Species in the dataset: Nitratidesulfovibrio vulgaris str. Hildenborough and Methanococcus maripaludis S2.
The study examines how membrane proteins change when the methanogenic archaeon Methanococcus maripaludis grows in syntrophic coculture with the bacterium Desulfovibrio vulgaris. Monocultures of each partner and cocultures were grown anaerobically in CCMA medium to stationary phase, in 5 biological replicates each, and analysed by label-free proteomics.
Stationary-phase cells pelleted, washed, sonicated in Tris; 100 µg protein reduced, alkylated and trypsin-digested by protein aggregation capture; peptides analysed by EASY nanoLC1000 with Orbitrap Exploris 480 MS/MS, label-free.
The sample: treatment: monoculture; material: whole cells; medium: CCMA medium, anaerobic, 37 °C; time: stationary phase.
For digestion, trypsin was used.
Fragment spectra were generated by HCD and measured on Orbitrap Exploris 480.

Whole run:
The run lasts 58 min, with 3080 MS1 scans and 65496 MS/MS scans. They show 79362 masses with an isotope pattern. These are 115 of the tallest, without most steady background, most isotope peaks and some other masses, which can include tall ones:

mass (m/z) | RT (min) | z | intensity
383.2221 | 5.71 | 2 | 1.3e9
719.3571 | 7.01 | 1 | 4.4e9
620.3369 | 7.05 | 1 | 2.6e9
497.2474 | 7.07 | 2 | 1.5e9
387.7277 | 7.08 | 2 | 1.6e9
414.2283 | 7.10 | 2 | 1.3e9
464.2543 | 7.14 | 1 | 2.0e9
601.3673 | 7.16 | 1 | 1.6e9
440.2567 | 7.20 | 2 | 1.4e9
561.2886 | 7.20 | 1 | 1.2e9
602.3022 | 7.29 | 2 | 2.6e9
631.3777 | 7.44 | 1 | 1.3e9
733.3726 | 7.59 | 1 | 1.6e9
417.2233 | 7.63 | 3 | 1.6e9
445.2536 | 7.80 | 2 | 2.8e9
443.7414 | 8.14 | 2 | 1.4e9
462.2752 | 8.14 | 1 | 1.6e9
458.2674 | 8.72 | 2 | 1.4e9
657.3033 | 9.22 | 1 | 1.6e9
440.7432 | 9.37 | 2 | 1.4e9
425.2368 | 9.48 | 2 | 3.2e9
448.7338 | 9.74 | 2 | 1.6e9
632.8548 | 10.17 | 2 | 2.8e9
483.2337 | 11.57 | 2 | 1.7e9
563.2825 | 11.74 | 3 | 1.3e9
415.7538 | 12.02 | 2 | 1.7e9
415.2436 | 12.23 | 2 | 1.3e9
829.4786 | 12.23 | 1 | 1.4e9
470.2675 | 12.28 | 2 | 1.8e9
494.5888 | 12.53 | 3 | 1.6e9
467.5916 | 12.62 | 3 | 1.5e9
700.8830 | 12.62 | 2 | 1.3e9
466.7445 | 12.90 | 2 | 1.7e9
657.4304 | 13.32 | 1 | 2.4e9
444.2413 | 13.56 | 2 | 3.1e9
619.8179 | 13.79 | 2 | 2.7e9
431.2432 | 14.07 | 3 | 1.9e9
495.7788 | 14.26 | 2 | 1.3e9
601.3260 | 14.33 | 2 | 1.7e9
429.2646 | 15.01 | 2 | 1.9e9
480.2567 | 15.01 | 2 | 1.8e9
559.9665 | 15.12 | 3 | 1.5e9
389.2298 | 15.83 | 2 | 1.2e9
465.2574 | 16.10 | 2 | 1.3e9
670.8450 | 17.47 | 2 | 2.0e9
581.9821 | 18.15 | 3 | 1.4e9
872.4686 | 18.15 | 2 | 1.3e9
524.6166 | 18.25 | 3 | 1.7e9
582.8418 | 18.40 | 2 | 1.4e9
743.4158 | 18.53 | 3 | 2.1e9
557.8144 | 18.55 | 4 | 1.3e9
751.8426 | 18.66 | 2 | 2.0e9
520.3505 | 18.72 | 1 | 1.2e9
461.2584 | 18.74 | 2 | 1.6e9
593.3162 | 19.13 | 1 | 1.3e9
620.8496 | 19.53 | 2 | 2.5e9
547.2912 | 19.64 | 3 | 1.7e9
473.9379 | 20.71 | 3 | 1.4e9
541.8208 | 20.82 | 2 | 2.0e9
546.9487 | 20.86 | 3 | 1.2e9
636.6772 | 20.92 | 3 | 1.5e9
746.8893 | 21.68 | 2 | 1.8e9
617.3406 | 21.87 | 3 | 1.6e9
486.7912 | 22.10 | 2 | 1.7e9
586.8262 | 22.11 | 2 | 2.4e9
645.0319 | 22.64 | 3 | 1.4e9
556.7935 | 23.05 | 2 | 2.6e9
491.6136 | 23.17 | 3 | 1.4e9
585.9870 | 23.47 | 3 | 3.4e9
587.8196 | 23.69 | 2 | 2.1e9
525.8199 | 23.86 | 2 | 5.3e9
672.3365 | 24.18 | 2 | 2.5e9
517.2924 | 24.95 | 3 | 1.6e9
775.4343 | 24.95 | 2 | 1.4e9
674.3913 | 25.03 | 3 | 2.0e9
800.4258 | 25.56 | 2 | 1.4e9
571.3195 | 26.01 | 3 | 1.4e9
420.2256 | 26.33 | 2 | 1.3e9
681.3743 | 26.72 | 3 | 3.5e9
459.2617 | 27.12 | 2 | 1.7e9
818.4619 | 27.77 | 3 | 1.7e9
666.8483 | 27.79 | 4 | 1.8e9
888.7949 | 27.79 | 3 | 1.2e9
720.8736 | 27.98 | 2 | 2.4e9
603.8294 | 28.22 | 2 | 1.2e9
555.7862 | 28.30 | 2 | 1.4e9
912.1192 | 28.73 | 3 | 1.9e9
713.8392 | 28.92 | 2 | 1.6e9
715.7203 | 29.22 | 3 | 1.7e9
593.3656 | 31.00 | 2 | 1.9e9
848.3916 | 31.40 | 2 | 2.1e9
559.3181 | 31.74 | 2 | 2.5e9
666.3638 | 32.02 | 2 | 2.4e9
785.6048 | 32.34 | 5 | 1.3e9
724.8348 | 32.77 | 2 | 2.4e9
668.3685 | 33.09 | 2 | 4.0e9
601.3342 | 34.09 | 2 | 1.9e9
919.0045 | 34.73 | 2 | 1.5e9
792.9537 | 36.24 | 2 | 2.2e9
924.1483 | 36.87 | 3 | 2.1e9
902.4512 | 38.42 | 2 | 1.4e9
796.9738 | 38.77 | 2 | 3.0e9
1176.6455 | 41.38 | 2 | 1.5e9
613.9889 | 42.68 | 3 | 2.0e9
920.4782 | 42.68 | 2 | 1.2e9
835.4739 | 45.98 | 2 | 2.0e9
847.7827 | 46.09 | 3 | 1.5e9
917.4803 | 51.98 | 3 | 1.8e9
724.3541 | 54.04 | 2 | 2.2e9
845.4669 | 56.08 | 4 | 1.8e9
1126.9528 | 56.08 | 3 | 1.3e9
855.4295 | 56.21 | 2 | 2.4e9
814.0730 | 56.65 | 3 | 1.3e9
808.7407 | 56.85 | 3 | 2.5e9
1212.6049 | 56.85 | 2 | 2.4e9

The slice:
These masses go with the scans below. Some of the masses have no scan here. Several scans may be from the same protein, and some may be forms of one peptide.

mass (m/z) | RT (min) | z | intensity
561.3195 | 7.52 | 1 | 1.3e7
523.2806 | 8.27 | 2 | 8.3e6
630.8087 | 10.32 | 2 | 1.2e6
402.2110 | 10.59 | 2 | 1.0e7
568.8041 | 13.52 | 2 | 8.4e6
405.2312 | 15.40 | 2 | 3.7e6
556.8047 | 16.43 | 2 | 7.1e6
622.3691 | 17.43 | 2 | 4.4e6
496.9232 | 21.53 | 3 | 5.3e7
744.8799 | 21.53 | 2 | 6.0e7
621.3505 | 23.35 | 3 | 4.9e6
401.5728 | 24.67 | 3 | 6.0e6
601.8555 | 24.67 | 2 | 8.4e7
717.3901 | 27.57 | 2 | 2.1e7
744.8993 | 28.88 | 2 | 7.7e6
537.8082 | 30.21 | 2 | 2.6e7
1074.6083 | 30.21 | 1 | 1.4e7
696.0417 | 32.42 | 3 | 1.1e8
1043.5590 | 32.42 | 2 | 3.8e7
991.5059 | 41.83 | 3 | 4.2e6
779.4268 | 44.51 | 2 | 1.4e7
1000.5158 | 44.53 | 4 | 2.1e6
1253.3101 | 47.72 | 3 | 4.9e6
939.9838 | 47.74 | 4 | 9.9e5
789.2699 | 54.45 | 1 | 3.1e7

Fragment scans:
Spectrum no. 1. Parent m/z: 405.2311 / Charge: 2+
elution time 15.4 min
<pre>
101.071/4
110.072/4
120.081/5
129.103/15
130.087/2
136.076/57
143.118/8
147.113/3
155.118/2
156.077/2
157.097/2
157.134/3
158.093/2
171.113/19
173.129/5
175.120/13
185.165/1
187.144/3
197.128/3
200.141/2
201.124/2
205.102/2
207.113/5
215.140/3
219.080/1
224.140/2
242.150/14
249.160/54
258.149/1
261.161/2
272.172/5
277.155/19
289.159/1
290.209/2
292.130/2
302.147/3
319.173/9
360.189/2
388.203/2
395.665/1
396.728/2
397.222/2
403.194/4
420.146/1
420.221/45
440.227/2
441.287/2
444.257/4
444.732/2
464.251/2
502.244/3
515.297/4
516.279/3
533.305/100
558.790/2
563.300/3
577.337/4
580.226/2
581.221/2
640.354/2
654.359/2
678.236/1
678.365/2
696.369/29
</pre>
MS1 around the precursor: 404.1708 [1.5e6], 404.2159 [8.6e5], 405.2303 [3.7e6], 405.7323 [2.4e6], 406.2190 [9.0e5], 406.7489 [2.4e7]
Fragment matches:
175.120 y1+ +R
319.173 y3+ +GS
420.221 y4+ +T
533.305 y5+ +I
696.369 y6+ +Y
277.155 b2+ +LY
158.093 y1-NH3+
302.147 y3-NH3+
403.194 y4-NH3+
515.297 y5-H2O+
516.279 y5-NH3+
258.149 y5-H2O++
678.365 y6-H2O+
249.160 a2+
187.144 internal IT-CO
197.128 internal IT-H2O
215.140 internal IT
136.076 imm. Y
Leading candidate: LYITGSR (90%)

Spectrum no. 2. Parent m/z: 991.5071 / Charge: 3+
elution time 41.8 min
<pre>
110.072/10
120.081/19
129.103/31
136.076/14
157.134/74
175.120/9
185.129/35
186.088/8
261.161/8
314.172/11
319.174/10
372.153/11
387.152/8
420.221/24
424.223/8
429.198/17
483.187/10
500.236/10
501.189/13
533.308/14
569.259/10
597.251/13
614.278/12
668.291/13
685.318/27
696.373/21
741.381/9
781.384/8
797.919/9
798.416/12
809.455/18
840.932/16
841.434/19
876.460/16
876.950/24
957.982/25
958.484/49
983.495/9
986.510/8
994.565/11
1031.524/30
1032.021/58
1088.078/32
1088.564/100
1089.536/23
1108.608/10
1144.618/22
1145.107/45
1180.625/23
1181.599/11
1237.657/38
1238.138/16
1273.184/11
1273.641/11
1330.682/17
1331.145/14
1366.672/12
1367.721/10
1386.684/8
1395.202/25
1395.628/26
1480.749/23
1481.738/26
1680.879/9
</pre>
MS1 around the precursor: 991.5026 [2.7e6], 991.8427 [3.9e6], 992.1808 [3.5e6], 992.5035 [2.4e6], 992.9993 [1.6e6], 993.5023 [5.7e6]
Compared with scan 1, this peptide measures about 2163.05 Da heavier. Recurring here: that scan's y1+, y3+, y4+, y5+ and y6+.
Fragment matches:
175.120 y1+ +R
319.174 y3+ +GS
420.221 y4+ +T
533.308 y5+ +I
696.373 y6+ +Y
809.455 y7+ +L
994.565 y9+ +GK
1108.608 y10+ +N
1237.657 y11+ +E
1480.749 y13+ +NE
1680.879 y15+ +SI
840.932 y15++
876.460 y16++ +A
957.982 y17++ +Y
1031.524 y18++ +F
1088.078 y19++ +L
1144.618 y20++ +I
185.129 b2+ +AI
314.172 b3+ +E
429.198 b4+ +D
500.236 b5+ +A
614.278 b6+ +N
685.318 b7+ +A
597.251 b6-NH3+
668.291 b7-NH3+
781.384 b8-NH3+
157.134 a2+
186.088 internal AN
261.161 internal LF
372.153 internal DANA
424.223 internal LFY
120.081 imm. F
136.076 imm. Y
841.434 y15++ M+1
958.484 y17++ M+1
1032.021 y18++ M+1
Leading candidate: AIEDANAILFYASINEENGKLYITGSR (99%)

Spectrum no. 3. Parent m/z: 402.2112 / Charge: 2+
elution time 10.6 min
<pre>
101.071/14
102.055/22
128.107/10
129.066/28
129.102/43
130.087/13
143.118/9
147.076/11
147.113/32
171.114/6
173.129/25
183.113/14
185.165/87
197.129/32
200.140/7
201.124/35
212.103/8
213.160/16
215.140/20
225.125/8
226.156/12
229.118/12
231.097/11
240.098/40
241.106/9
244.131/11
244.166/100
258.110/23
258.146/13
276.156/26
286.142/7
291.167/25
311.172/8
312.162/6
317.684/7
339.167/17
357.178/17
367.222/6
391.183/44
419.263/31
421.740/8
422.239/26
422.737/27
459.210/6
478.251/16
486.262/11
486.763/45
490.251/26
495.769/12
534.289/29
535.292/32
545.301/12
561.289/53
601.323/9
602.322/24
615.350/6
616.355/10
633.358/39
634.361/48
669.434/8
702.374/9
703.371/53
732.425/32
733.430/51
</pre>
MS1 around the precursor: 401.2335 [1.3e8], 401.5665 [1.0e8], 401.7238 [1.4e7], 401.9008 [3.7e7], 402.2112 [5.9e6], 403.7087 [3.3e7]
Fragment matches:
147.113 y1+ +K
276.156 y2+ +E
391.183 y3+ +D
490.251 y4+ +V
561.289 y5+ +A
129.102 y1-H2O+
130.087 y1-NH3+
258.146 y2-H2O+
225.125 b2-H2O+
102.055 a1+
215.140 a2+
Leading candidate: ELAVDEK (99%)
Probable second peptide in the scan: LVEQVVDKGSK (3+, m/z 401.23): b2+ 213.160, y3+ 291.167, y4+ 419.263, y5+ 534.289, y6+ 633.358, y7+ 732.425

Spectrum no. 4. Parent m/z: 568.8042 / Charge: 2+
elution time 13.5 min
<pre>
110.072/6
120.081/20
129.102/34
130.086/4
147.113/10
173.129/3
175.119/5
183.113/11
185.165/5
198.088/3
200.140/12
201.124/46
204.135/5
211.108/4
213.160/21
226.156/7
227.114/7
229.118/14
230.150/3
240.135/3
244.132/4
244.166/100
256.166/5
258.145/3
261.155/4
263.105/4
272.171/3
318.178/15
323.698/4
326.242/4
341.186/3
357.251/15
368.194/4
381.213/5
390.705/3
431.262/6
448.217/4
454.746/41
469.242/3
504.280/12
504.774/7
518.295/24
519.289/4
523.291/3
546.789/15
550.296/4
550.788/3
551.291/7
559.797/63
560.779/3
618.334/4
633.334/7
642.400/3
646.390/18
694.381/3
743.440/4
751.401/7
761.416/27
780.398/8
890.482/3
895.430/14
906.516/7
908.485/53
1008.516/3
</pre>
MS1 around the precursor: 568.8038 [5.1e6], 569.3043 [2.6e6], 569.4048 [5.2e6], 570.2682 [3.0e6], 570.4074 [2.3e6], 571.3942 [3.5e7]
Fragment matches:
147.113 y1+ +K
204.135 y2+ +G
261.155 y3+ +G
318.178 y4+ +G
431.262 y5+ +I
518.295 y6+ +S
646.390 y7+ +K
323.698 y7++
761.416 y8+ +D
381.213 y8++
908.485 y9+ +F
454.746 y9++
504.280 y10++ +V
229.118 b2+ +EV
129.102 y1-H2O+
130.086 y1-NH3+
244.132 y3-NH3+
890.482 y9-H2O+
211.108 b2-H2O+
201.124 a2+
559.797 parent-H2O++
240.135 internal SIG-H2O
258.145 internal SIG
263.105 internal FD
120.081 imm. F
Leading candidate: EVFDKSIGGGK (99%)
Probable second peptide in the scan: GAIDFSNEKR (2+, m/z 568.79): y1+ 175.119, y5+ 633.334, y6+ 780.398, y7+ 895.430, y8+ 1008.516

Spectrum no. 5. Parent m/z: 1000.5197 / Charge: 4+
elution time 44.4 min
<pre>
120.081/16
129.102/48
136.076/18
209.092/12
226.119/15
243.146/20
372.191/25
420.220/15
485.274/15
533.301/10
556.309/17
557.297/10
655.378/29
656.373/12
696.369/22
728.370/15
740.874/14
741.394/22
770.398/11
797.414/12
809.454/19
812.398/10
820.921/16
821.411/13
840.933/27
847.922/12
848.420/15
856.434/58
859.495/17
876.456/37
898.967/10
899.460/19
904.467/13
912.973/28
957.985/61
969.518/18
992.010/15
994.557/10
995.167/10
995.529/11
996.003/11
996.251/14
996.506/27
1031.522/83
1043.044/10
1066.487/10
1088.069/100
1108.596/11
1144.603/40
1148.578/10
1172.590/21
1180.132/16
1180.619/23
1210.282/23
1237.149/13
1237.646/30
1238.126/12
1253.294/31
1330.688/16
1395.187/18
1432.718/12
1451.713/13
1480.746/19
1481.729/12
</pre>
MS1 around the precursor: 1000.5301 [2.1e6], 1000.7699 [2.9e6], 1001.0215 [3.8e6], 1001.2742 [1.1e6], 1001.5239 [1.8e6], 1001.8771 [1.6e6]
Against scan 2, the neutral mass is about 1026.55 Da heavier. Shared peaks include that scan's y11+, y13+, y15++, y16++, y17++, y18++, y19++ and y20++.
Fragment matches:
420.220 y4+
533.301 y5+ +I
696.369 y6+ +Y
809.454 y7+ +L
994.557 y9+ +GK
1108.596 y10+ +N
1237.646 y11+ +E
1480.746 y13+ +NE
740.874 y13++
797.414 y14++ +I
840.933 y15++ +S
876.456 y16++ +A
957.985 y17++ +Y
1031.522 y18++ +F
1088.069 y19++ +L
1144.603 y20++ +I
1180.132 y21++ +A
1237.149 y22++ +N
1148.578 y31+++
243.146 b2+ +NK
372.191 b3+ +E
485.274 b4+ +L
556.309 b5+ +A
655.378 b6+ +V
770.398 b7+ +D
899.460 b8+ +E
728.370 b13++
820.921 b15++ +AN
856.434 b16++ +A
912.973 b17++ +I
969.518 b18++ +L
1043.044 b19++ +F
226.119 b2-NH3+
812.398 b15-NH3++
847.922 b16-NH3++
904.467 b17-NH3++
996.003 parent-H2O++++
996.251 parent-NH3++++
120.081 imm. F
136.076 imm. Y
848.420 b16-NH3++ M+1
996.506 parent-NH3++++ M+1
Leading candidate: NKELAVDEKAIEDANAILFYASINEENGKLYITGSR (99%)

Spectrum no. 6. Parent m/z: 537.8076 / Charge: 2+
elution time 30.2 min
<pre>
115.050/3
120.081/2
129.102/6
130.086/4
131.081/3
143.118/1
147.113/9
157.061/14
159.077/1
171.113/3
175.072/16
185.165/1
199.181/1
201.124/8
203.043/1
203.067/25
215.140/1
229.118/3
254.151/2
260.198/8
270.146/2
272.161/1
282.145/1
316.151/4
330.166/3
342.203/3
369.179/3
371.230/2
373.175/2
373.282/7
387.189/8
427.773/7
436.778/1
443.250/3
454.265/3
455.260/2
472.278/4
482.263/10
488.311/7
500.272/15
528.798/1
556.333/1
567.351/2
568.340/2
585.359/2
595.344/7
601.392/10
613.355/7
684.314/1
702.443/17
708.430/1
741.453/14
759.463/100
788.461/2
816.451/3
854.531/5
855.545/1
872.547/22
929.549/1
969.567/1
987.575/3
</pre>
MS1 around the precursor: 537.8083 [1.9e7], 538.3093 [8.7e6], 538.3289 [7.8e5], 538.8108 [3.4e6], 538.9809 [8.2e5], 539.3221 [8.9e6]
Fragment matches:
147.113 y1+ +K
260.198 y2+ +I
373.282 y3+ +L
488.311 y4+ +D
601.392 y5+ +L
702.443 y6+ +T
759.463 y7+ +G
872.547 y8+ +I
436.778 y8++
987.575 y9+ +D
203.067 b2+ +SD
316.151 b3+ +I
373.175 b4+ +G
129.102 y1-H2O+
130.086 y1-NH3+
741.453 y7-H2O+
371.230 y7-H2O++
854.531 y8-H2O+
427.773 y8-H2O++
969.567 y9-H2O+
175.072 a2+
528.798 parent-H2O++
131.081 internal GT-CO
143.118 internal IG-CO
159.077 internal GT
171.113 internal IG
201.124 internal DI-CO
215.140 internal TL
229.118 internal DI
254.151 internal IGT-H2O
272.161 internal IGT
330.166 internal TLD
342.203 internal LDL
387.189 internal DIGT
443.250 internal TLDL
Leading candidate: SDIGTLDLIK (99%)

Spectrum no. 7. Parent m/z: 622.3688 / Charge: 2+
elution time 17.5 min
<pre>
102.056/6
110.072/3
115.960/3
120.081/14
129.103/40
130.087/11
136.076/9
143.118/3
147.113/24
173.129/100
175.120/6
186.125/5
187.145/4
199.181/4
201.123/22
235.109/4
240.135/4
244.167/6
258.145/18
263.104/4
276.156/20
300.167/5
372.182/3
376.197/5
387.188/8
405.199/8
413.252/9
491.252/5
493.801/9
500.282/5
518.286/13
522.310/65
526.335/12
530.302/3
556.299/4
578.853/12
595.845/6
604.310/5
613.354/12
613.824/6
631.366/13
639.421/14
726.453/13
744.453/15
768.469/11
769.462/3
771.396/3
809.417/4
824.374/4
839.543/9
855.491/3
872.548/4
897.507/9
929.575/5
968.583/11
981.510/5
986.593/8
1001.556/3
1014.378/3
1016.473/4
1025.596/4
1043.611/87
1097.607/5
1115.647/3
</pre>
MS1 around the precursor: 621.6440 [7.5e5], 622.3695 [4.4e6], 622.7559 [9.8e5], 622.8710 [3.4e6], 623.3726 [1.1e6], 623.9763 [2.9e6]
Fragment matches:
147.113 y1+ +K
276.156 y2+ +E
405.199 y3+ +E
518.286 y4+ +I
631.366 y5+ +I
744.453 y6+ +I
872.548 y7+ +K
929.575 y8+ +G
986.593 y9+ +G
493.801 y9++
1043.611 y10+ +G
522.310 y10++
578.853 y11++ +I
201.123 b2+ +SI
258.145 b3+ +G
500.282 b6+ +GGK
726.453 b8+ +II
839.543 b9+ +I
968.583 b10+ +E
129.103 y1-H2O+
130.087 y1-NH3+
387.188 y3-H2O+
1025.596 y10-H2O+
240.135 b3-H2O+
173.129 a2+
186.125 internal GK
300.167 internal GGGK
102.056 imm. E
Leading candidate: SIGGGKIIIEEK (99%)

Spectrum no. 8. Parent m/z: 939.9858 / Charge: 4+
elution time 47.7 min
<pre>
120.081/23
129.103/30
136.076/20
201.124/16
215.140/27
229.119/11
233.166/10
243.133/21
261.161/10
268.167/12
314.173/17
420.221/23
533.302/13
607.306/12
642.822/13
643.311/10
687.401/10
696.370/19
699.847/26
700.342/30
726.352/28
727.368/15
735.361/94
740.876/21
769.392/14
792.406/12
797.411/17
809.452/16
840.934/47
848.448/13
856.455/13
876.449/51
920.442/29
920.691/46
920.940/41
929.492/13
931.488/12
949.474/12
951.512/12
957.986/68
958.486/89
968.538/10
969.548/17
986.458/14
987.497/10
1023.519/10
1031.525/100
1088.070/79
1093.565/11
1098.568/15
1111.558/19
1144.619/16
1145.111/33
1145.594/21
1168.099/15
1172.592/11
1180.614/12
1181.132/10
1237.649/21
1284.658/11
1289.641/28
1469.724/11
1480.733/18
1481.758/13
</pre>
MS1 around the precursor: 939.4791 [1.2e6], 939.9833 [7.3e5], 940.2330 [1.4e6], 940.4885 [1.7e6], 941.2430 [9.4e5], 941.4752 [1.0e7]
Compared with scan 5, the neutral mass is about 242.14 Da lighter. The peaks in common include scan 5's y13++, y14++, y15++, y16++, y17++, y18++, y19++ and y20++. Moved by the same mass, divided by the ion's charge: that scan's b4+ to 243.133 (b2+ here), b5+ to 314.173 (b3+ here), b13++ to 607.306 (b11++ here), b15++ to 699.847 (b13++ here), b16++ to 735.361 (b14++ here).
Fragment matches:
420.221 y4+
533.302 y5+ +I
696.370 y6+ +Y
809.452 y7+ +L
1237.649 y11+
1480.733 y13+ +NE
740.876 y13++
797.411 y14++ +I
840.934 y15++ +S
876.449 y16++ +A
957.986 y17++ +Y
1031.525 y18++ +F
1088.070 y19++ +L
1144.619 y20++ +I
243.133 b2+ +EL
314.173 b3+ +A
856.455 b8+
1098.568 b10+ +IE
607.306 b11++ +D
642.822 b12++ +A
699.847 b13++ +N
1469.724 b14+ +A
735.361 b14++
848.448 b16++ +IL
949.474 y17-NH3++
951.512 b9-H2O+
726.352 b14-H2O++
215.140 a2+
201.124 internal SI
233.166 internal LF-CO
261.161 internal LF
120.081 imm. F
136.076 imm. Y
958.486 y17++ M+1
1145.111 y20++ M+1
Leading candidate: ELAVDEKAIEDANAILFYASINEENGKLYITGSR (99%)

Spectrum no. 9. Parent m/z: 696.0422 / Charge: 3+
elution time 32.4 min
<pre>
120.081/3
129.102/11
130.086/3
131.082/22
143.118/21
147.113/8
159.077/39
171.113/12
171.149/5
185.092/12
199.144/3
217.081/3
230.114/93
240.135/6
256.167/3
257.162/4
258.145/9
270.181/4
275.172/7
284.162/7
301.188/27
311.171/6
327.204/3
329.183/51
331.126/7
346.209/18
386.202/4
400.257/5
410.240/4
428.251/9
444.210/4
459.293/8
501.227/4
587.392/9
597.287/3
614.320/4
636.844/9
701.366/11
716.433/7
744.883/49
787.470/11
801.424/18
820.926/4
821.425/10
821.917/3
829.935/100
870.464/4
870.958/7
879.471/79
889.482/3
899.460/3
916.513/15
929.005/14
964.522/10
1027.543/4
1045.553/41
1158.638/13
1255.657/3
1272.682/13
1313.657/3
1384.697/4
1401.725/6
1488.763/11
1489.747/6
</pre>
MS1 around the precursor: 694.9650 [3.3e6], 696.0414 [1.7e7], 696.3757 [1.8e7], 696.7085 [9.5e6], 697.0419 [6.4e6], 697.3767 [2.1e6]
Fragment matches:
147.113 y1+ +K
275.172 y2+ +Q
346.209 y3+ +A
459.293 y4+ +I
587.392 y5+ +K
716.433 y6+ +E
787.470 y7+ +A
916.513 y8+ +E
1045.553 y9+ +E
1158.638 y10+ +I
1272.682 y11+ +N
636.844 y11++
1401.725 y12+ +E
701.366 y12++
1488.763 y13+ +S
744.883 y13++
801.424 y14++ +I
829.935 y15++ +G
879.471 y16++ +V
929.005 y17++ +V
964.522 y18++ +A
159.077 b2+ +SA
230.114 b3+ +A
329.183 b4+ +V
428.251 b5+ +V
870.958 b17++
129.102 y1-H2O+
130.086 y1-NH3+
257.162 y2-H2O+
258.145 y2-NH3+
1027.543 y9-H2O+
1255.657 y11-NH3+
1384.697 y12-NH3+
820.926 y15-H2O++
821.425 y15-NH3++
870.464 y16-H2O++
311.171 b4-H2O+
410.240 b5-H2O+
131.082 a2+
301.188 a4+
400.257 a5+
143.118 internal AV-CO
171.113 internal AV
171.149 internal VV-CO
199.144 internal VV
217.081 internal SE
256.167 internal VVG
270.181 internal AVV
327.204 internal AVVG
331.126 internal SEN
444.210 internal ISEN
Leading candidate: SAAVVGISENIEEAEKIAQK (99%)

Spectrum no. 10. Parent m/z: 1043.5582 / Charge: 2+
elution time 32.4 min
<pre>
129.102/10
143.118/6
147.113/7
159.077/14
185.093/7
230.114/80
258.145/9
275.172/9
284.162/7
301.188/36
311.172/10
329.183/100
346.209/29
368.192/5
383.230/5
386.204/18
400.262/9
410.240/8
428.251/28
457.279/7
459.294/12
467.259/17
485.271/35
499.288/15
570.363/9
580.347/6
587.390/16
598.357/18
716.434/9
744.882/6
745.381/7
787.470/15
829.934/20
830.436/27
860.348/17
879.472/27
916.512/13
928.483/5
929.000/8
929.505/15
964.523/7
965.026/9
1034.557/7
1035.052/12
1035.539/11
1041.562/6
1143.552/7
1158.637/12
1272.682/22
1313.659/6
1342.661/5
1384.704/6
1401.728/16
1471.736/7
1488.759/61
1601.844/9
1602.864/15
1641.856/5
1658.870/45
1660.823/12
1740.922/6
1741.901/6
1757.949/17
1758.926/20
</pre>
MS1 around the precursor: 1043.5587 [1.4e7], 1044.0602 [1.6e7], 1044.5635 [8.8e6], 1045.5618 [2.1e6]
Same neutral mass as scan 9, at another charge and at about the same time. Recurring here: scan 9's y11+, y12+, y13+, y13++, y15++, y16++, y17++ and y18++.
Fragment matches:
147.113 y1+ +K
275.172 y2+ +Q
346.209 y3+ +A
459.294 y4+ +I
587.390 y5+ +K
716.434 y6+ +E
787.470 y7+ +A
916.512 y8+ +E
1158.637 y10+ +IE
1272.682 y11+ +N
1401.728 y12+ +E
1488.759 y13+ +S
744.882 y13++
1601.844 y14+ +I
1658.870 y15+ +G
829.934 y15++
879.472 y16++ +V
929.000 y17++ +V
964.523 y18++ +A
159.077 b2+ +SA
230.114 b3+ +A
329.183 b4+ +V
428.251 b5+ +V
485.271 b6+ +G
598.357 b7+ +I
928.483 b10+ +SEN
1041.562 b11+ +I
129.102 y1-H2O+
258.145 y2-NH3+
570.363 y5-NH3+
1384.704 y12-NH3+
1471.736 y13-NH3+
311.172 b4-H2O+
410.240 b5-H2O+
467.259 b6-H2O+
580.347 b7-H2O+
301.188 a4+
457.279 a6+
1034.557 parent-H2O++
1035.052 parent-NH3++
745.381 y13++ M+1
830.436 y15++ M+1
929.505 y17++ M+1
965.026 y18++ M+1
Leading candidate: SAAVVGISENIEEAEKIAQK (99%)

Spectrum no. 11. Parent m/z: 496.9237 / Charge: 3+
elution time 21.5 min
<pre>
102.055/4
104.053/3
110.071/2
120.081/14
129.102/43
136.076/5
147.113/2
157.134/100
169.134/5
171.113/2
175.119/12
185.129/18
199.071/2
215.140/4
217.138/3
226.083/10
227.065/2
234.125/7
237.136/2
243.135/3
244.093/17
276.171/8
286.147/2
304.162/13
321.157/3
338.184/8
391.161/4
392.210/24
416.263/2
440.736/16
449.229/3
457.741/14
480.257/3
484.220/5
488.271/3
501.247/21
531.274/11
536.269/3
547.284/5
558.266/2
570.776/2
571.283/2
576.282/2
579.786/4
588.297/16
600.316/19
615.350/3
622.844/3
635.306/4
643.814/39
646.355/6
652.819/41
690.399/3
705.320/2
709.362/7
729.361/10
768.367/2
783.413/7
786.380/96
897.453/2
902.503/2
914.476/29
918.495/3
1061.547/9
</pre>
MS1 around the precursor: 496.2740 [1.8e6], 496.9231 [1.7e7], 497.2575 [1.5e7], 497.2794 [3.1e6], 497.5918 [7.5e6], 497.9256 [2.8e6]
Fragment matches:
175.119 y1+ +R
338.184 y2+ +Y
501.247 y3+ +Y
600.316 y4+ +V
729.361 y5+ +E
786.380 y6+ +G
914.476 y7+ +K
457.741 y7++
1061.547 y8+ +F
531.274 y8++
588.297 y9++ +N
652.819 y10++ +E
709.362 y11++ +I
185.129 b2+ +AI
321.157 y2-NH3+
484.220 y3-NH3+
768.367 y6-H2O+
897.453 y7-NH3+
449.229 y7-NH3++
579.786 y9-NH3++
643.814 y10-H2O++
157.134 a2+
215.140 internal IE-CO
226.083 internal EN-H2O
243.135 internal IE
244.093 internal EN
276.171 internal FK
391.161 internal ENF
102.055 imm. E
120.081 imm. F
136.076 imm. Y
Leading candidate: AIENFKGEVYYR (99%)

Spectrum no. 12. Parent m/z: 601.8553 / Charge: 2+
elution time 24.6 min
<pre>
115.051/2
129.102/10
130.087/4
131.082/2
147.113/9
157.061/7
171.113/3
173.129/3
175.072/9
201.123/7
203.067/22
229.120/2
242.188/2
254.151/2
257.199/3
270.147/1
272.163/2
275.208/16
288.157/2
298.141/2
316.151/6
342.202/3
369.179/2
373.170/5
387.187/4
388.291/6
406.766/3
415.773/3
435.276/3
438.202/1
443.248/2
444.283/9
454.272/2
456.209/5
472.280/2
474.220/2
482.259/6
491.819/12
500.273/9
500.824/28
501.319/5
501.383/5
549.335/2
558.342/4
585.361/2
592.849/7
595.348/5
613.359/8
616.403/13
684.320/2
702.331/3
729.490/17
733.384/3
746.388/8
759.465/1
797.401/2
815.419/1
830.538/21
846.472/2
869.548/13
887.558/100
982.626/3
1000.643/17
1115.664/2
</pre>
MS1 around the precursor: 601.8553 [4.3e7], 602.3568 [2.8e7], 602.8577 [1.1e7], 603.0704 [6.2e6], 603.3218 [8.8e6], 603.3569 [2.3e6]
Relative to scan 6, this peptide measures about 128.10 Da heavier. Shared peaks include scan 6's b2+, b3+, b4+ and y1+. Shifted by that mass: that scan's y2+ to 388.291 (y3+ here), y3+ to 501.383 (y4+ here), y4+ to 616.403 (y5+ here), y5+ to 729.490 (y6+ here), y6+ to 830.538 (y7+ here).
Fragment matches:
147.113 y1+ +K
275.208 y2+ +K
388.291 y3+ +I
501.383 y4+ +L
616.403 y5+ +D
729.490 y6+ +L
830.538 y7+ +T
415.773 y7++
887.558 y8+ +G
444.283 y8++
1000.643 y9+ +I
500.824 y9++
1115.664 y10+ +D
558.342 y10++
203.067 b2+ +SD
316.151 b3+ +I
373.170 b4+ +G
474.220 b5+ +T
702.331 b7+ +LD
815.419 b8+ +L
129.102 y1-H2O+
130.087 y1-NH3+
257.199 y2-H2O+
406.766 y7-H2O++
869.548 y8-H2O+
435.276 y8-H2O++
982.626 y9-H2O+
491.819 y9-H2O++
549.335 y10-H2O++
298.141 b3-H2O+
456.209 b5-H2O+
684.320 b7-H2O+
797.401 b8-H2O+
175.072 a2+
288.157 a3+
592.849 parent-H2O++
171.113 internal IG
201.123 internal DI-CO
229.120 internal DI
242.188 internal IK
254.151 internal IGT-H2O
272.163 internal IGT
342.202 internal LDL
387.187 internal DIGT
443.248 internal TLDL
Leading candidate: SDIGTLDLIKK (99%)

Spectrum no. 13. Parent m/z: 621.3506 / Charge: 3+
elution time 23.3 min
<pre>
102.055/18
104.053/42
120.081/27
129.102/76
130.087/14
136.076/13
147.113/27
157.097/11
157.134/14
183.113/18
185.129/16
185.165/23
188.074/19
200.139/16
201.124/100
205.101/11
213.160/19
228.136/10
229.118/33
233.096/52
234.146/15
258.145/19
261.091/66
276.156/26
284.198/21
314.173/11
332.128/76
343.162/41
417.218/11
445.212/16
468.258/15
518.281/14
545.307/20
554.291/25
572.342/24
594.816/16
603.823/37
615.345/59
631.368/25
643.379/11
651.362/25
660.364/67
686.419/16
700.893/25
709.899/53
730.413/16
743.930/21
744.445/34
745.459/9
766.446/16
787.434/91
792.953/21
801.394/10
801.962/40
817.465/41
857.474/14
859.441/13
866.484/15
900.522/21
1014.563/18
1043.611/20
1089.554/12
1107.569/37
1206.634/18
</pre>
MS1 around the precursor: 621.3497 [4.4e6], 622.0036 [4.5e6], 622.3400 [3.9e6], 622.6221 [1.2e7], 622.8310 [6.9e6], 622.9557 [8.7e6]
Against scan 7, this peptide measures about 618.31 Da heavier. Recurring here: scan 7's y1+, y2+, y4+, y5+, y6+ and y10+.
Fragment matches:
147.113 y1+ +K
276.156 y2+ +E
518.281 y4+ +IE
631.368 y5+ +I
744.445 y6+ +I
1043.611 y10+
686.419 y13++ +KSI
743.930 y14++ +D
817.465 y15++ +F
229.118 b2+ +EV
129.102 y1-H2O+
130.087 y1-NH3+
258.145 y2-H2O+
102.055 a1+
201.124 a2+
615.345 parent-H2O+++
228.136 internal IGG
120.081 imm. F
Leading candidate: EVFDKSIGGGKIIIEEK (99%)

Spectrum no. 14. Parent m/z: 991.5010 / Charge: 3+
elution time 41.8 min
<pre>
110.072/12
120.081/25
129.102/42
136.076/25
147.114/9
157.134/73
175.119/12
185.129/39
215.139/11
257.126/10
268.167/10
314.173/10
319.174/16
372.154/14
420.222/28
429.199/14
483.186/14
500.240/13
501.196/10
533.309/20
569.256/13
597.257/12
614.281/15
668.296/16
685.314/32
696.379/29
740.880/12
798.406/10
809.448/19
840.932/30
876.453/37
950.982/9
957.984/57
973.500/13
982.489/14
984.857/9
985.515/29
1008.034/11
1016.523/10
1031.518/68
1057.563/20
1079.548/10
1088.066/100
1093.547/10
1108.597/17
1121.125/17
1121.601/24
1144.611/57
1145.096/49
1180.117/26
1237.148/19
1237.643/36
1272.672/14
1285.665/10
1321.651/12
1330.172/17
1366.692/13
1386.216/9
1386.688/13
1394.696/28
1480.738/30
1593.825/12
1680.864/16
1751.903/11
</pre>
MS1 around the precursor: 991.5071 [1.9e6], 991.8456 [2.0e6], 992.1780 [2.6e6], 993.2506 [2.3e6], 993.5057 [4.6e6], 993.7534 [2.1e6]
Same precursor as scan 2 and at about the same time. Shared peaks include that scan's y13+, y15+, y15++, y16++, y17++, y18++, y19++ and y20++.
Fragment matches:
175.119 y1+ +R
319.174 y3+ +GS
420.222 y4+ +T
533.309 y5+ +I
696.379 y6+ +Y
809.448 y7+ +L
1108.597 y10+ +NGK
1237.643 y11+ +E
1366.692 y12+ +E
1480.738 y13+ +N
740.880 y13++
1593.825 y14+ +I
1680.864 y15+ +S
840.932 y15++
1751.903 y16+ +A
876.453 y16++
957.984 y17++ +Y
1031.518 y18++ +F
1088.066 y19++ +L
1144.611 y20++ +I
1180.117 y21++ +A
1237.148 y22++ +N
1272.672 y23++ +A
1330.172 y24++ +D
1394.696 y25++ +E
185.129 b2+ +AI
314.173 b3+ +E
429.199 b4+ +D
500.240 b5+ +A
614.281 b6+ +N
685.314 b7+ +A
798.406 b8+ +I
1079.548 y19-NH3++
1321.651 y24-NH3++
597.257 b6-NH3+
668.296 b7-NH3+
157.134 a2+
985.515 parent-H2O+++
215.139 internal IT
257.126 internal ANA
372.154 internal DANA
120.081 imm. F
136.076 imm. Y
Leading candidate: AIEDANAILFYASINEENGKLYITGSR (90%)

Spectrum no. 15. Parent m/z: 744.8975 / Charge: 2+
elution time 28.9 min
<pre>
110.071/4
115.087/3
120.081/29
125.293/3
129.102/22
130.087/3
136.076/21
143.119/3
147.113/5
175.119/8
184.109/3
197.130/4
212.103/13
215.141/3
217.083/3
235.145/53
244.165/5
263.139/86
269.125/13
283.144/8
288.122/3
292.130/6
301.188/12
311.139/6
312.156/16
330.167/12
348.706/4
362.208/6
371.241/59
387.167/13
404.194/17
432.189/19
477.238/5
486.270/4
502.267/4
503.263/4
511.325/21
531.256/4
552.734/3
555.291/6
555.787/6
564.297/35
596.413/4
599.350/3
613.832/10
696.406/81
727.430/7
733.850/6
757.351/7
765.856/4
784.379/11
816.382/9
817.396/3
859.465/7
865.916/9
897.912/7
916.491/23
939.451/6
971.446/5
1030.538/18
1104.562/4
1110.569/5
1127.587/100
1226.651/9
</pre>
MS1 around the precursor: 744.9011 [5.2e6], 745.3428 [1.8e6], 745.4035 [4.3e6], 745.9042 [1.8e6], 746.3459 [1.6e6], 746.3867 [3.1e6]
Fragment matches:
175.119 y1+ +R
371.241 y3+ +PV
486.270 y4+ +D
599.350 y5+ +I
696.406 y6+ +P
348.706 y6++
859.465 y7+ +Y
916.491 y8+ +G
1030.538 y9+ +N
1127.587 y10+ +P
564.297 y10++
1226.651 y11+ +V
613.832 y11++
263.139 b2+ +YV
362.208 b3+ +V
1110.569 y10-NH3+
555.787 y10-NH3++
555.291 b5-H2O+
235.145 a2+
184.109 internal PN-CO
197.130 internal VP
212.103 internal PN
269.125 internal PNG
312.156 internal DPV
432.189 internal PNGY
136.076 imm. Y
Leading candidate: YVVPNGYPIDPVR (99%)

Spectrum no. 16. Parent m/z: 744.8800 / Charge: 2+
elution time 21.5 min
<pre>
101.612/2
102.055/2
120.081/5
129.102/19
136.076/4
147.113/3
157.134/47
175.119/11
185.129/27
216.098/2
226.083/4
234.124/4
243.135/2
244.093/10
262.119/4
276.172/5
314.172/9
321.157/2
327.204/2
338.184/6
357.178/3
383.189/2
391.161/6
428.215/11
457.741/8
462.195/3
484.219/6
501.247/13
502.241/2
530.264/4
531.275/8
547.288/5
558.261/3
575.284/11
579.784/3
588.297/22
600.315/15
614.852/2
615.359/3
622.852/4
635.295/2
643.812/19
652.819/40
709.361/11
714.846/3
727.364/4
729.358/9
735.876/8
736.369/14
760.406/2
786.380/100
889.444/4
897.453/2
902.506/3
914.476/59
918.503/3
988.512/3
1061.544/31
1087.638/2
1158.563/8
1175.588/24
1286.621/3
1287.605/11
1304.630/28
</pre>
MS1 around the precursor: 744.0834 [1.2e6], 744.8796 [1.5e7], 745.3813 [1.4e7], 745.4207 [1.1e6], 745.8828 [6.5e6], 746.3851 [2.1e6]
The same neutral mass as scan 11, in a different charge state and at about the same time. Shared peaks include that scan's y6+, y7+, y7++, y8+, y8++, y9++, y10++ and y11++.
Fragment matches:
175.119 y1+ +R
338.184 y2+ +Y
501.247 y3+ +Y
600.315 y4+ +V
729.358 y5+ +E
786.380 y6+ +G
914.476 y7+ +K
457.741 y7++
1061.544 y8+ +F
531.275 y8++
1175.588 y9+ +N
588.297 y9++
1304.630 y10+ +E
652.819 y10++
709.361 y11++ +I
185.129 b2+ +AI
314.172 b3+ +E
428.215 b4+ +N
575.284 b5+ +F
760.406 b7+ +KG
889.444 b8+ +E
988.512 b9+ +V
321.157 y2-NH3+
484.219 y3-NH3+
897.453 y7-NH3+
1158.563 y9-NH3+
579.784 y9-NH3++
1286.621 y10-H2O+
1287.605 y10-NH3+
643.812 y10-H2O++
558.261 b5-NH3+
157.134 a2+
547.288 a5+
735.876 parent-H2O++
736.369 parent-NH3++
216.098 internal EN-CO
226.083 internal EN-H2O
234.124 internal NF-CO
243.135 internal IE
244.093 internal EN
262.119 internal NF
276.172 internal FK
357.178 internal IEN
391.161 internal ENF
102.055 imm. E
120.081 imm. F
136.076 imm. Y
Leading candidate: AIENFKGEVYYR (99%)

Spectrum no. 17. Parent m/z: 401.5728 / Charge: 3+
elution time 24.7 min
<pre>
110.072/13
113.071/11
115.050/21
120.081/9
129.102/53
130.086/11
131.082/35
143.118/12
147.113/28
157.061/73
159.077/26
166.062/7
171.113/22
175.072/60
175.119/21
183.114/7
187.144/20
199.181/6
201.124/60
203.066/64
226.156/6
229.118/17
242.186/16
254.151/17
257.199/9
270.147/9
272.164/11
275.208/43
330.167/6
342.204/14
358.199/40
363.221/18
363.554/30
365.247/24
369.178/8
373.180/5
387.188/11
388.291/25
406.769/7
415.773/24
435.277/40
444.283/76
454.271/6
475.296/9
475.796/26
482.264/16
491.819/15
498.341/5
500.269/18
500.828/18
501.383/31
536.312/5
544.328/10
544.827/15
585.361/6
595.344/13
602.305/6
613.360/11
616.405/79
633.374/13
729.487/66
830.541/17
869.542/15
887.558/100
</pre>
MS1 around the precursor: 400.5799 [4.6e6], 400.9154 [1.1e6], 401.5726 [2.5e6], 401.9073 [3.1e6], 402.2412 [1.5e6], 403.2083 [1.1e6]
The same neutral mass as scan 12, at another charge and at about the same time. Recurring here: that scan's y3+, y5+, y6+, y7+, y7++, y8+, y8++ and y9++.
Fragment matches:
147.113 y1+ +K
275.208 y2+ +K
388.291 y3+ +I
616.405 y5+ +DL
729.487 y6+ +L
365.247 y6++
830.541 y7+ +T
415.773 y7++
887.558 y8+ +G
444.283 y8++
500.828 y9++ +I
203.066 b2+ +SD
129.102 y1-H2O+
130.086 y1-NH3+
257.199 y2-H2O+
406.769 y7-H2O++
869.542 y8-H2O+
435.277 y8-H2O++
491.819 y9-H2O++
175.072 a2+
131.082 internal GT-CO
143.118 internal IG-CO
159.077 internal GT
171.113 internal IG
201.124 internal DI-CO
229.118 internal DI
242.186 internal IK
330.167 internal TLD
342.204 internal LDL
387.188 internal DIGT
Leading candidate: SDIGTLDLIKK (99%)

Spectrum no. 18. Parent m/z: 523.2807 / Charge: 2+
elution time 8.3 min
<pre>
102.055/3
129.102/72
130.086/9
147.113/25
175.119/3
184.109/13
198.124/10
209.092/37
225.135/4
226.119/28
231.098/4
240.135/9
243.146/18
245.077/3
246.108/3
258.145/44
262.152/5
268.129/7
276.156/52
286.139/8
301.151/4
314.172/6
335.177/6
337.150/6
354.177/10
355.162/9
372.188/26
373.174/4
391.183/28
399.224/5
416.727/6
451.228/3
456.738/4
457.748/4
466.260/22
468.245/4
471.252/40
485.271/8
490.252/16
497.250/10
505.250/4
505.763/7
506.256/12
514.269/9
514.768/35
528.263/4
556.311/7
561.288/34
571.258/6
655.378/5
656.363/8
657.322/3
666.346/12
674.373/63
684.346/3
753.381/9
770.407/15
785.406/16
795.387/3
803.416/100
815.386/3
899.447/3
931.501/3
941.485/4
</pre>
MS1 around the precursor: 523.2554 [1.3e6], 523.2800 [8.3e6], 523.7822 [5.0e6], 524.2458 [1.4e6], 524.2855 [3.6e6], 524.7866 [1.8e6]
Compared with scan 3, the neutral mass is about 242.14 Da heavier. Recurring here: that scan's y1+, y2+, y3+, y4+ and y5+.
Fragment matches:
147.113 y1+ +K
276.156 y2+ +E
391.183 y3+ +D
490.252 y4+ +V
561.288 y5+ +A
674.373 y6+ +L
803.416 y7+ +E
466.260 y8++ +K
243.146 b2+ +NK
372.188 b3+ +E
485.271 b4+ +L
556.311 b5+ +A
655.378 b6+ +V
770.407 b7+ +D
899.447 b8+ +E
129.102 y1-H2O+
130.086 y1-NH3+
258.145 y2-H2O+
373.174 y3-H2O+
656.363 y6-H2O+
785.406 y7-H2O+
457.748 y8-NH3++
225.135 b2-H2O+
226.119 b2-NH3+
354.177 b3-H2O+
355.162 b3-NH3+
468.245 b4-NH3+
753.381 b7-NH3+
514.768 parent-NH3++
245.077 internal DE
286.139 internal AVD
314.172 internal ELA
399.224 internal LAVD
102.055 imm. E
Leading candidate: NKELAVDEK (99%)

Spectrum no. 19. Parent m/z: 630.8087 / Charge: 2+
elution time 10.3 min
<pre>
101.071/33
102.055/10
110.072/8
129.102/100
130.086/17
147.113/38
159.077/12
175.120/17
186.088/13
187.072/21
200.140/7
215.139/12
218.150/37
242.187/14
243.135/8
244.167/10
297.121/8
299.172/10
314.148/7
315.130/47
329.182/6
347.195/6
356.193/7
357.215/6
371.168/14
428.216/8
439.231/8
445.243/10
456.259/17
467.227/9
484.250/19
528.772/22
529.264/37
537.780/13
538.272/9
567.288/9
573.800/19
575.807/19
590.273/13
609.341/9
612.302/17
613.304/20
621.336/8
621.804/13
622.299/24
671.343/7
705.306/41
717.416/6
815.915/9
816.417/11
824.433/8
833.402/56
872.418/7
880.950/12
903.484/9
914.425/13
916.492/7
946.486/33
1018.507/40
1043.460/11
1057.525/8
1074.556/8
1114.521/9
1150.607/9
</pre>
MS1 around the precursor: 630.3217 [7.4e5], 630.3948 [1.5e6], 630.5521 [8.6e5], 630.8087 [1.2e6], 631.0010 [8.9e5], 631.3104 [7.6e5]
Fragment matches:
147.113 y1+ +K
218.150 y2+ +A
347.195 y3+ +E
590.273 y5+ +NE
705.306 y6+ +D
833.402 y7+ +K
946.486 y8+ +L
1074.556 y9+ +Q
537.780 y9++
187.072 b2+ +GE
315.130 b3+ +Q
428.216 b4+ +L
671.343 b6+ +KD
914.425 b8+ +NE
1043.460 b9+ +E
1114.521 b10+ +A
129.102 y1-H2O+
130.086 y1-NH3+
200.140 y2-H2O+
329.182 y3-H2O+
1057.525 y9-NH3+
528.772 y9-H2O++
529.264 y9-NH3++
297.121 b3-H2O+
159.077 a2+
621.804 parent-H2O++
622.299 parent-NH3++
242.187 internal LK
357.215 internal LKD
101.071 imm. Q
102.055 imm. E
Leading candidate: GEQLKDNEEAK (99%)

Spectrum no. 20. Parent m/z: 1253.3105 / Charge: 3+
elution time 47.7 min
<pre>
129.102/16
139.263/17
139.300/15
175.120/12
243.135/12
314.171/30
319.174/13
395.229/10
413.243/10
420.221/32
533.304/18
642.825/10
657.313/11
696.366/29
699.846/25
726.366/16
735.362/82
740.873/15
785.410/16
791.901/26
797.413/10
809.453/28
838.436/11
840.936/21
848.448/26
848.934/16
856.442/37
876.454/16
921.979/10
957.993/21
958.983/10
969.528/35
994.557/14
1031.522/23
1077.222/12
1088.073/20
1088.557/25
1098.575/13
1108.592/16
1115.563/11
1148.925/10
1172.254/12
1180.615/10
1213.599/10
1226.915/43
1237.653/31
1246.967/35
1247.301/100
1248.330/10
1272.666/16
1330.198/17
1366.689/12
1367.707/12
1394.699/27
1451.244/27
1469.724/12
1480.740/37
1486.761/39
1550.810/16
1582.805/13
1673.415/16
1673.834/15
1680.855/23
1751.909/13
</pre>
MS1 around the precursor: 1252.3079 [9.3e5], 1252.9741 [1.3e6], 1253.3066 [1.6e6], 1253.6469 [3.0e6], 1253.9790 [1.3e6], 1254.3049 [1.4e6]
Fragment matches:
175.120 y1+ +R
319.174 y3+ +GS
420.221 y4+ +T
533.304 y5+ +I
696.366 y6+ +Y
809.453 y7+ +L
994.557 y9+ +GK
1237.653 y11+ +EN
1366.689 y12+ +E
1480.740 y13+ +N
740.873 y13++
797.413 y14++ +I
1680.855 y15+ +S
840.936 y15++
1751.909 y16+ +A
876.454 y16++
957.993 y17++ +Y
1031.522 y18++ +F
1088.073 y19++ +L
1272.666 y23++
1330.198 y24++ +D
1394.699 y25++ +E
1451.244 y26++ +I
1486.761 y27++ +A
1550.810 y28++ +K
243.135 b2+ +EL
314.171 b3+ +A
413.243 b4+ +V
657.313 b6+ +DE
785.410 b7+ +K
856.442 b8+ +A
969.528 b9+ +I
1098.575 b10+ +E
1213.599 b11+ +D
642.825 b12++ +A
699.846 b13++ +N
1469.724 b14+ +A
735.362 b14++
1582.805 b15+ +I
791.901 b15++
848.448 b16++ +L
921.979 b17++ +F
395.229 b4-H2O+
838.436 b8-H2O+
726.366 b14-H2O++
1246.967 parent-H2O+++
1247.301 parent-NH3+++
Leading candidate: ELAVDEKAIEDANAILFYASINEENGKLYITGSR via the M+1 peak (99%)

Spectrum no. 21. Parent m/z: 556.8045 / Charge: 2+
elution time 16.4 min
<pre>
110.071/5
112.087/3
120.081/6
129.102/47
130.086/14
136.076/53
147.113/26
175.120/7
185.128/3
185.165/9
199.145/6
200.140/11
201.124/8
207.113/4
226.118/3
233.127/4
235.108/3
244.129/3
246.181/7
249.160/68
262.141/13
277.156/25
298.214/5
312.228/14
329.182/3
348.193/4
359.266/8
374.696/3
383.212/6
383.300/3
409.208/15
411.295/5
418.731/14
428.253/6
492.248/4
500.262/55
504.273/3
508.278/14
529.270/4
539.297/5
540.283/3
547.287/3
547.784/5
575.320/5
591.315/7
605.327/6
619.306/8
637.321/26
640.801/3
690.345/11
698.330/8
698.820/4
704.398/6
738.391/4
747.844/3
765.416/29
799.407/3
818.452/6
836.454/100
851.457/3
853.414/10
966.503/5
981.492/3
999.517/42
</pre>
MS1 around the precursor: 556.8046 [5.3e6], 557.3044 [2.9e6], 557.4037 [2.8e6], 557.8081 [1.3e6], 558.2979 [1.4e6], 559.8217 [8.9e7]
Fragment matches:
147.113 y1+ +K
262.141 y2+ +D
409.208 y3+ +F
508.278 y4+ +V
637.321 y5+ +E
765.416 y6+ +K
383.212 y6++
836.454 y7+ +A
418.731 y7++
999.517 y8+ +Y
500.262 y8++
277.156 b2+ +IY
348.193 b3+ +A
605.327 b5+ +KE
704.398 b6+ +V
966.503 b8+ +FD
129.102 y1-H2O+
130.086 y1-NH3+
244.129 y2-H2O+
619.306 y5-H2O+
374.696 y6-NH3++
249.160 a2+
200.140 internal AK
207.113 internal YA-CO
235.108 internal YA
329.182 internal AKE
428.253 internal AKEV
492.248 internal YAKE
120.081 imm. F
136.076 imm. Y
Leading candidate: IYAKEVFDK (99%)

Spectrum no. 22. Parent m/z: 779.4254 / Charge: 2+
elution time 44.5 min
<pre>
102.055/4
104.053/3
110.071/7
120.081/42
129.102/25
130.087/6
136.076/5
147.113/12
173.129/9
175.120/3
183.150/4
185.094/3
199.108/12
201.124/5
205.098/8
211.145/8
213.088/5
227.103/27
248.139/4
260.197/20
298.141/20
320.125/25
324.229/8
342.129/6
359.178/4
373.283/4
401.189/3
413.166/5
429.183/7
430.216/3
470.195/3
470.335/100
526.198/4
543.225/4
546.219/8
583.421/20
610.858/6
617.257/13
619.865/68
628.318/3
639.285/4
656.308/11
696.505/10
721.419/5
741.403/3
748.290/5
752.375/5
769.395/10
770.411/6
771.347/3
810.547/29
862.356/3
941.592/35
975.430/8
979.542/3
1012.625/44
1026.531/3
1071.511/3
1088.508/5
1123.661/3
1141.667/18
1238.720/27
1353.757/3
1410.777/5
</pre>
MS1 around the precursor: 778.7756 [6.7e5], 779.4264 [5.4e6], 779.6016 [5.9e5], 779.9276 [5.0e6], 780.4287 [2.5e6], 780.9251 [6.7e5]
Fragment matches:
147.113 y1+ +K
260.197 y2+ +L
373.283 y3+ +I
470.335 y4+ +P
583.421 y5+ +L
696.505 y6+ +L
810.547 y7+ +N
941.592 y8+ +M
1012.625 y9+ +A
1141.667 y10+ +E
1238.720 y11+ +P
619.865 y11++
1353.757 y12+ +D
1410.777 y13+ +G
205.098 b2+ +FG
320.125 b3+ +D
546.219 b5+ +PE
617.257 b6+ +A
975.430 b9+ +MNL
1088.508 b10+ +L
129.102 y1-H2O+
130.087 y1-NH3+
1123.661 y10-H2O+
610.858 y11-H2O++
770.411 parent-H2O++
183.150 internal LP-CO
185.094 internal DP-CO
199.108 internal PE-CO
211.145 internal LP
213.088 internal DP
227.103 internal PE
298.141 internal PEA
324.229 internal LLP
342.129 internal DPE
359.178 internal MNL
413.166 internal DPEA
429.183 internal PEAM
430.216 internal AMNL
543.225 internal PEAMN
656.308 internal PEAMNL
102.055 imm. E
104.053 imm. M
120.081 imm. F
Leading candidate: FGDPEAMNLLPILK (99%)

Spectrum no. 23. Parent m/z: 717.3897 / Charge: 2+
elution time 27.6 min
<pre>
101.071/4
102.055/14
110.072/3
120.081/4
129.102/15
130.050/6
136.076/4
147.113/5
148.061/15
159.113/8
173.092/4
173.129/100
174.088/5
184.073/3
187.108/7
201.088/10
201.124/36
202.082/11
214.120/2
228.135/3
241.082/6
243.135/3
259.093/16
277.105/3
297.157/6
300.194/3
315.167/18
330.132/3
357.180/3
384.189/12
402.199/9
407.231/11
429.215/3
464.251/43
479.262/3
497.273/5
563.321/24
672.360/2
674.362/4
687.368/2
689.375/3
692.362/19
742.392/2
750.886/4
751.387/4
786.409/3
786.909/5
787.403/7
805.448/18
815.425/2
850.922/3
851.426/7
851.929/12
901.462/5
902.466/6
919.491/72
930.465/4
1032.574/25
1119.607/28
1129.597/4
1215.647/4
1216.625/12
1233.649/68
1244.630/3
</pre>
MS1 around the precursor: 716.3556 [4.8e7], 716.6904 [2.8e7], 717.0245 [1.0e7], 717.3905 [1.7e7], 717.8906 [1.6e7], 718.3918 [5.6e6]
Fragment matches:
147.113 y1+ +K
407.231 y3+ +PY
464.251 y4+ +G
563.321 y5+ +V
692.362 y6+ +E
805.448 y7+ +L
919.491 y8+ +N
1032.574 y9+ +I
1119.607 y10+ +S
1233.649 y11+ +N
201.124 b2+ +TV
315.167 b3+ +N
402.199 b4+ +S
129.102 y1-H2O+
902.466 y8-NH3+
1215.647 y11-H2O+
1216.625 y11-NH3+
297.157 b3-H2O+
384.189 b4-H2O+
497.273 b5-H2O+
173.129 a2+
174.088 internal NS-CO
184.073 internal NS-H2O
202.082 internal NS
214.120 internal VN
228.135 internal IN
243.135 internal LE
357.180 internal NLE
102.055 imm. E
136.076 imm. Y
Leading candidate: TVNSINLEVGPYK (99%)

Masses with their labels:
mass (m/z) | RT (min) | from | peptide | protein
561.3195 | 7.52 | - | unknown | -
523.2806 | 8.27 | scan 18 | NKELAVDEK | purD
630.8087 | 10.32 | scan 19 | GEQLKDNEEAK | purD
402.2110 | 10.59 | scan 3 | ELAVDEK | purD
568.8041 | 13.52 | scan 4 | EVFDKSIGGGK | purD
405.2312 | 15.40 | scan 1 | LYITGSR | purD
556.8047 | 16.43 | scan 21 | IYAKEVFDK | purD
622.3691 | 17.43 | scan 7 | SIGGGKIIIEEK | purD
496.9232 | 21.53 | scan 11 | AIENFKGEVYYR | purD
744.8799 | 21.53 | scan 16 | AIENFKGEVYYR | purD
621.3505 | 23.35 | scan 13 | EVFDKSIGGGKIIIEEK | purD
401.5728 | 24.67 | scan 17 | SDIGTLDLIKK | purD
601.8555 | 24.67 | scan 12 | SDIGTLDLIKK | purD
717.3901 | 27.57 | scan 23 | TVNSINLEVGPYK | purD
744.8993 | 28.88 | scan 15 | YVVPNGYPIDPVR | purD
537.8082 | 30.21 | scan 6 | SDIGTLDLIK | purD
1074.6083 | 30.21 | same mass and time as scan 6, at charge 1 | SDIGTLDLIK | purD
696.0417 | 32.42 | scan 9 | SAAVVGISENIEEAEKIAQK | purD
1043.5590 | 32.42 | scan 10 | SAAVVGISENIEEAEKIAQK | purD
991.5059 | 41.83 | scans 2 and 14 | AIEDANAILFYASINEENGKLYITGSR | purD
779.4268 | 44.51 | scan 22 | FGDPEAMNLLPILK | purD
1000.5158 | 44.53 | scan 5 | NKELAVDEKAIEDANAILFYASINEENGKLYITGSR | purD
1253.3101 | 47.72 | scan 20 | ELAVDEKAIEDANAILFYASINEENGKLYITGSR via the M+1 peak | purD
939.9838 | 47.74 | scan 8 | ELAVDEKAIEDANAILFYASINEENGKLYITGSR | purD
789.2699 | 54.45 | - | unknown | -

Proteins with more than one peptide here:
- Scans 1, 2, 3, 4, 5, 6, 7, 8, 9, 10, 11, 12, 13, 14, 15, 16, 17, 18, 19, 20, 21, 22 and 23: 18 peptides of Phosphoribosylamine--glycine ligase (purD, Q6M079). These scans cover residues 164-195, 264-276, 299-312 and 343-434 of its 444 residues.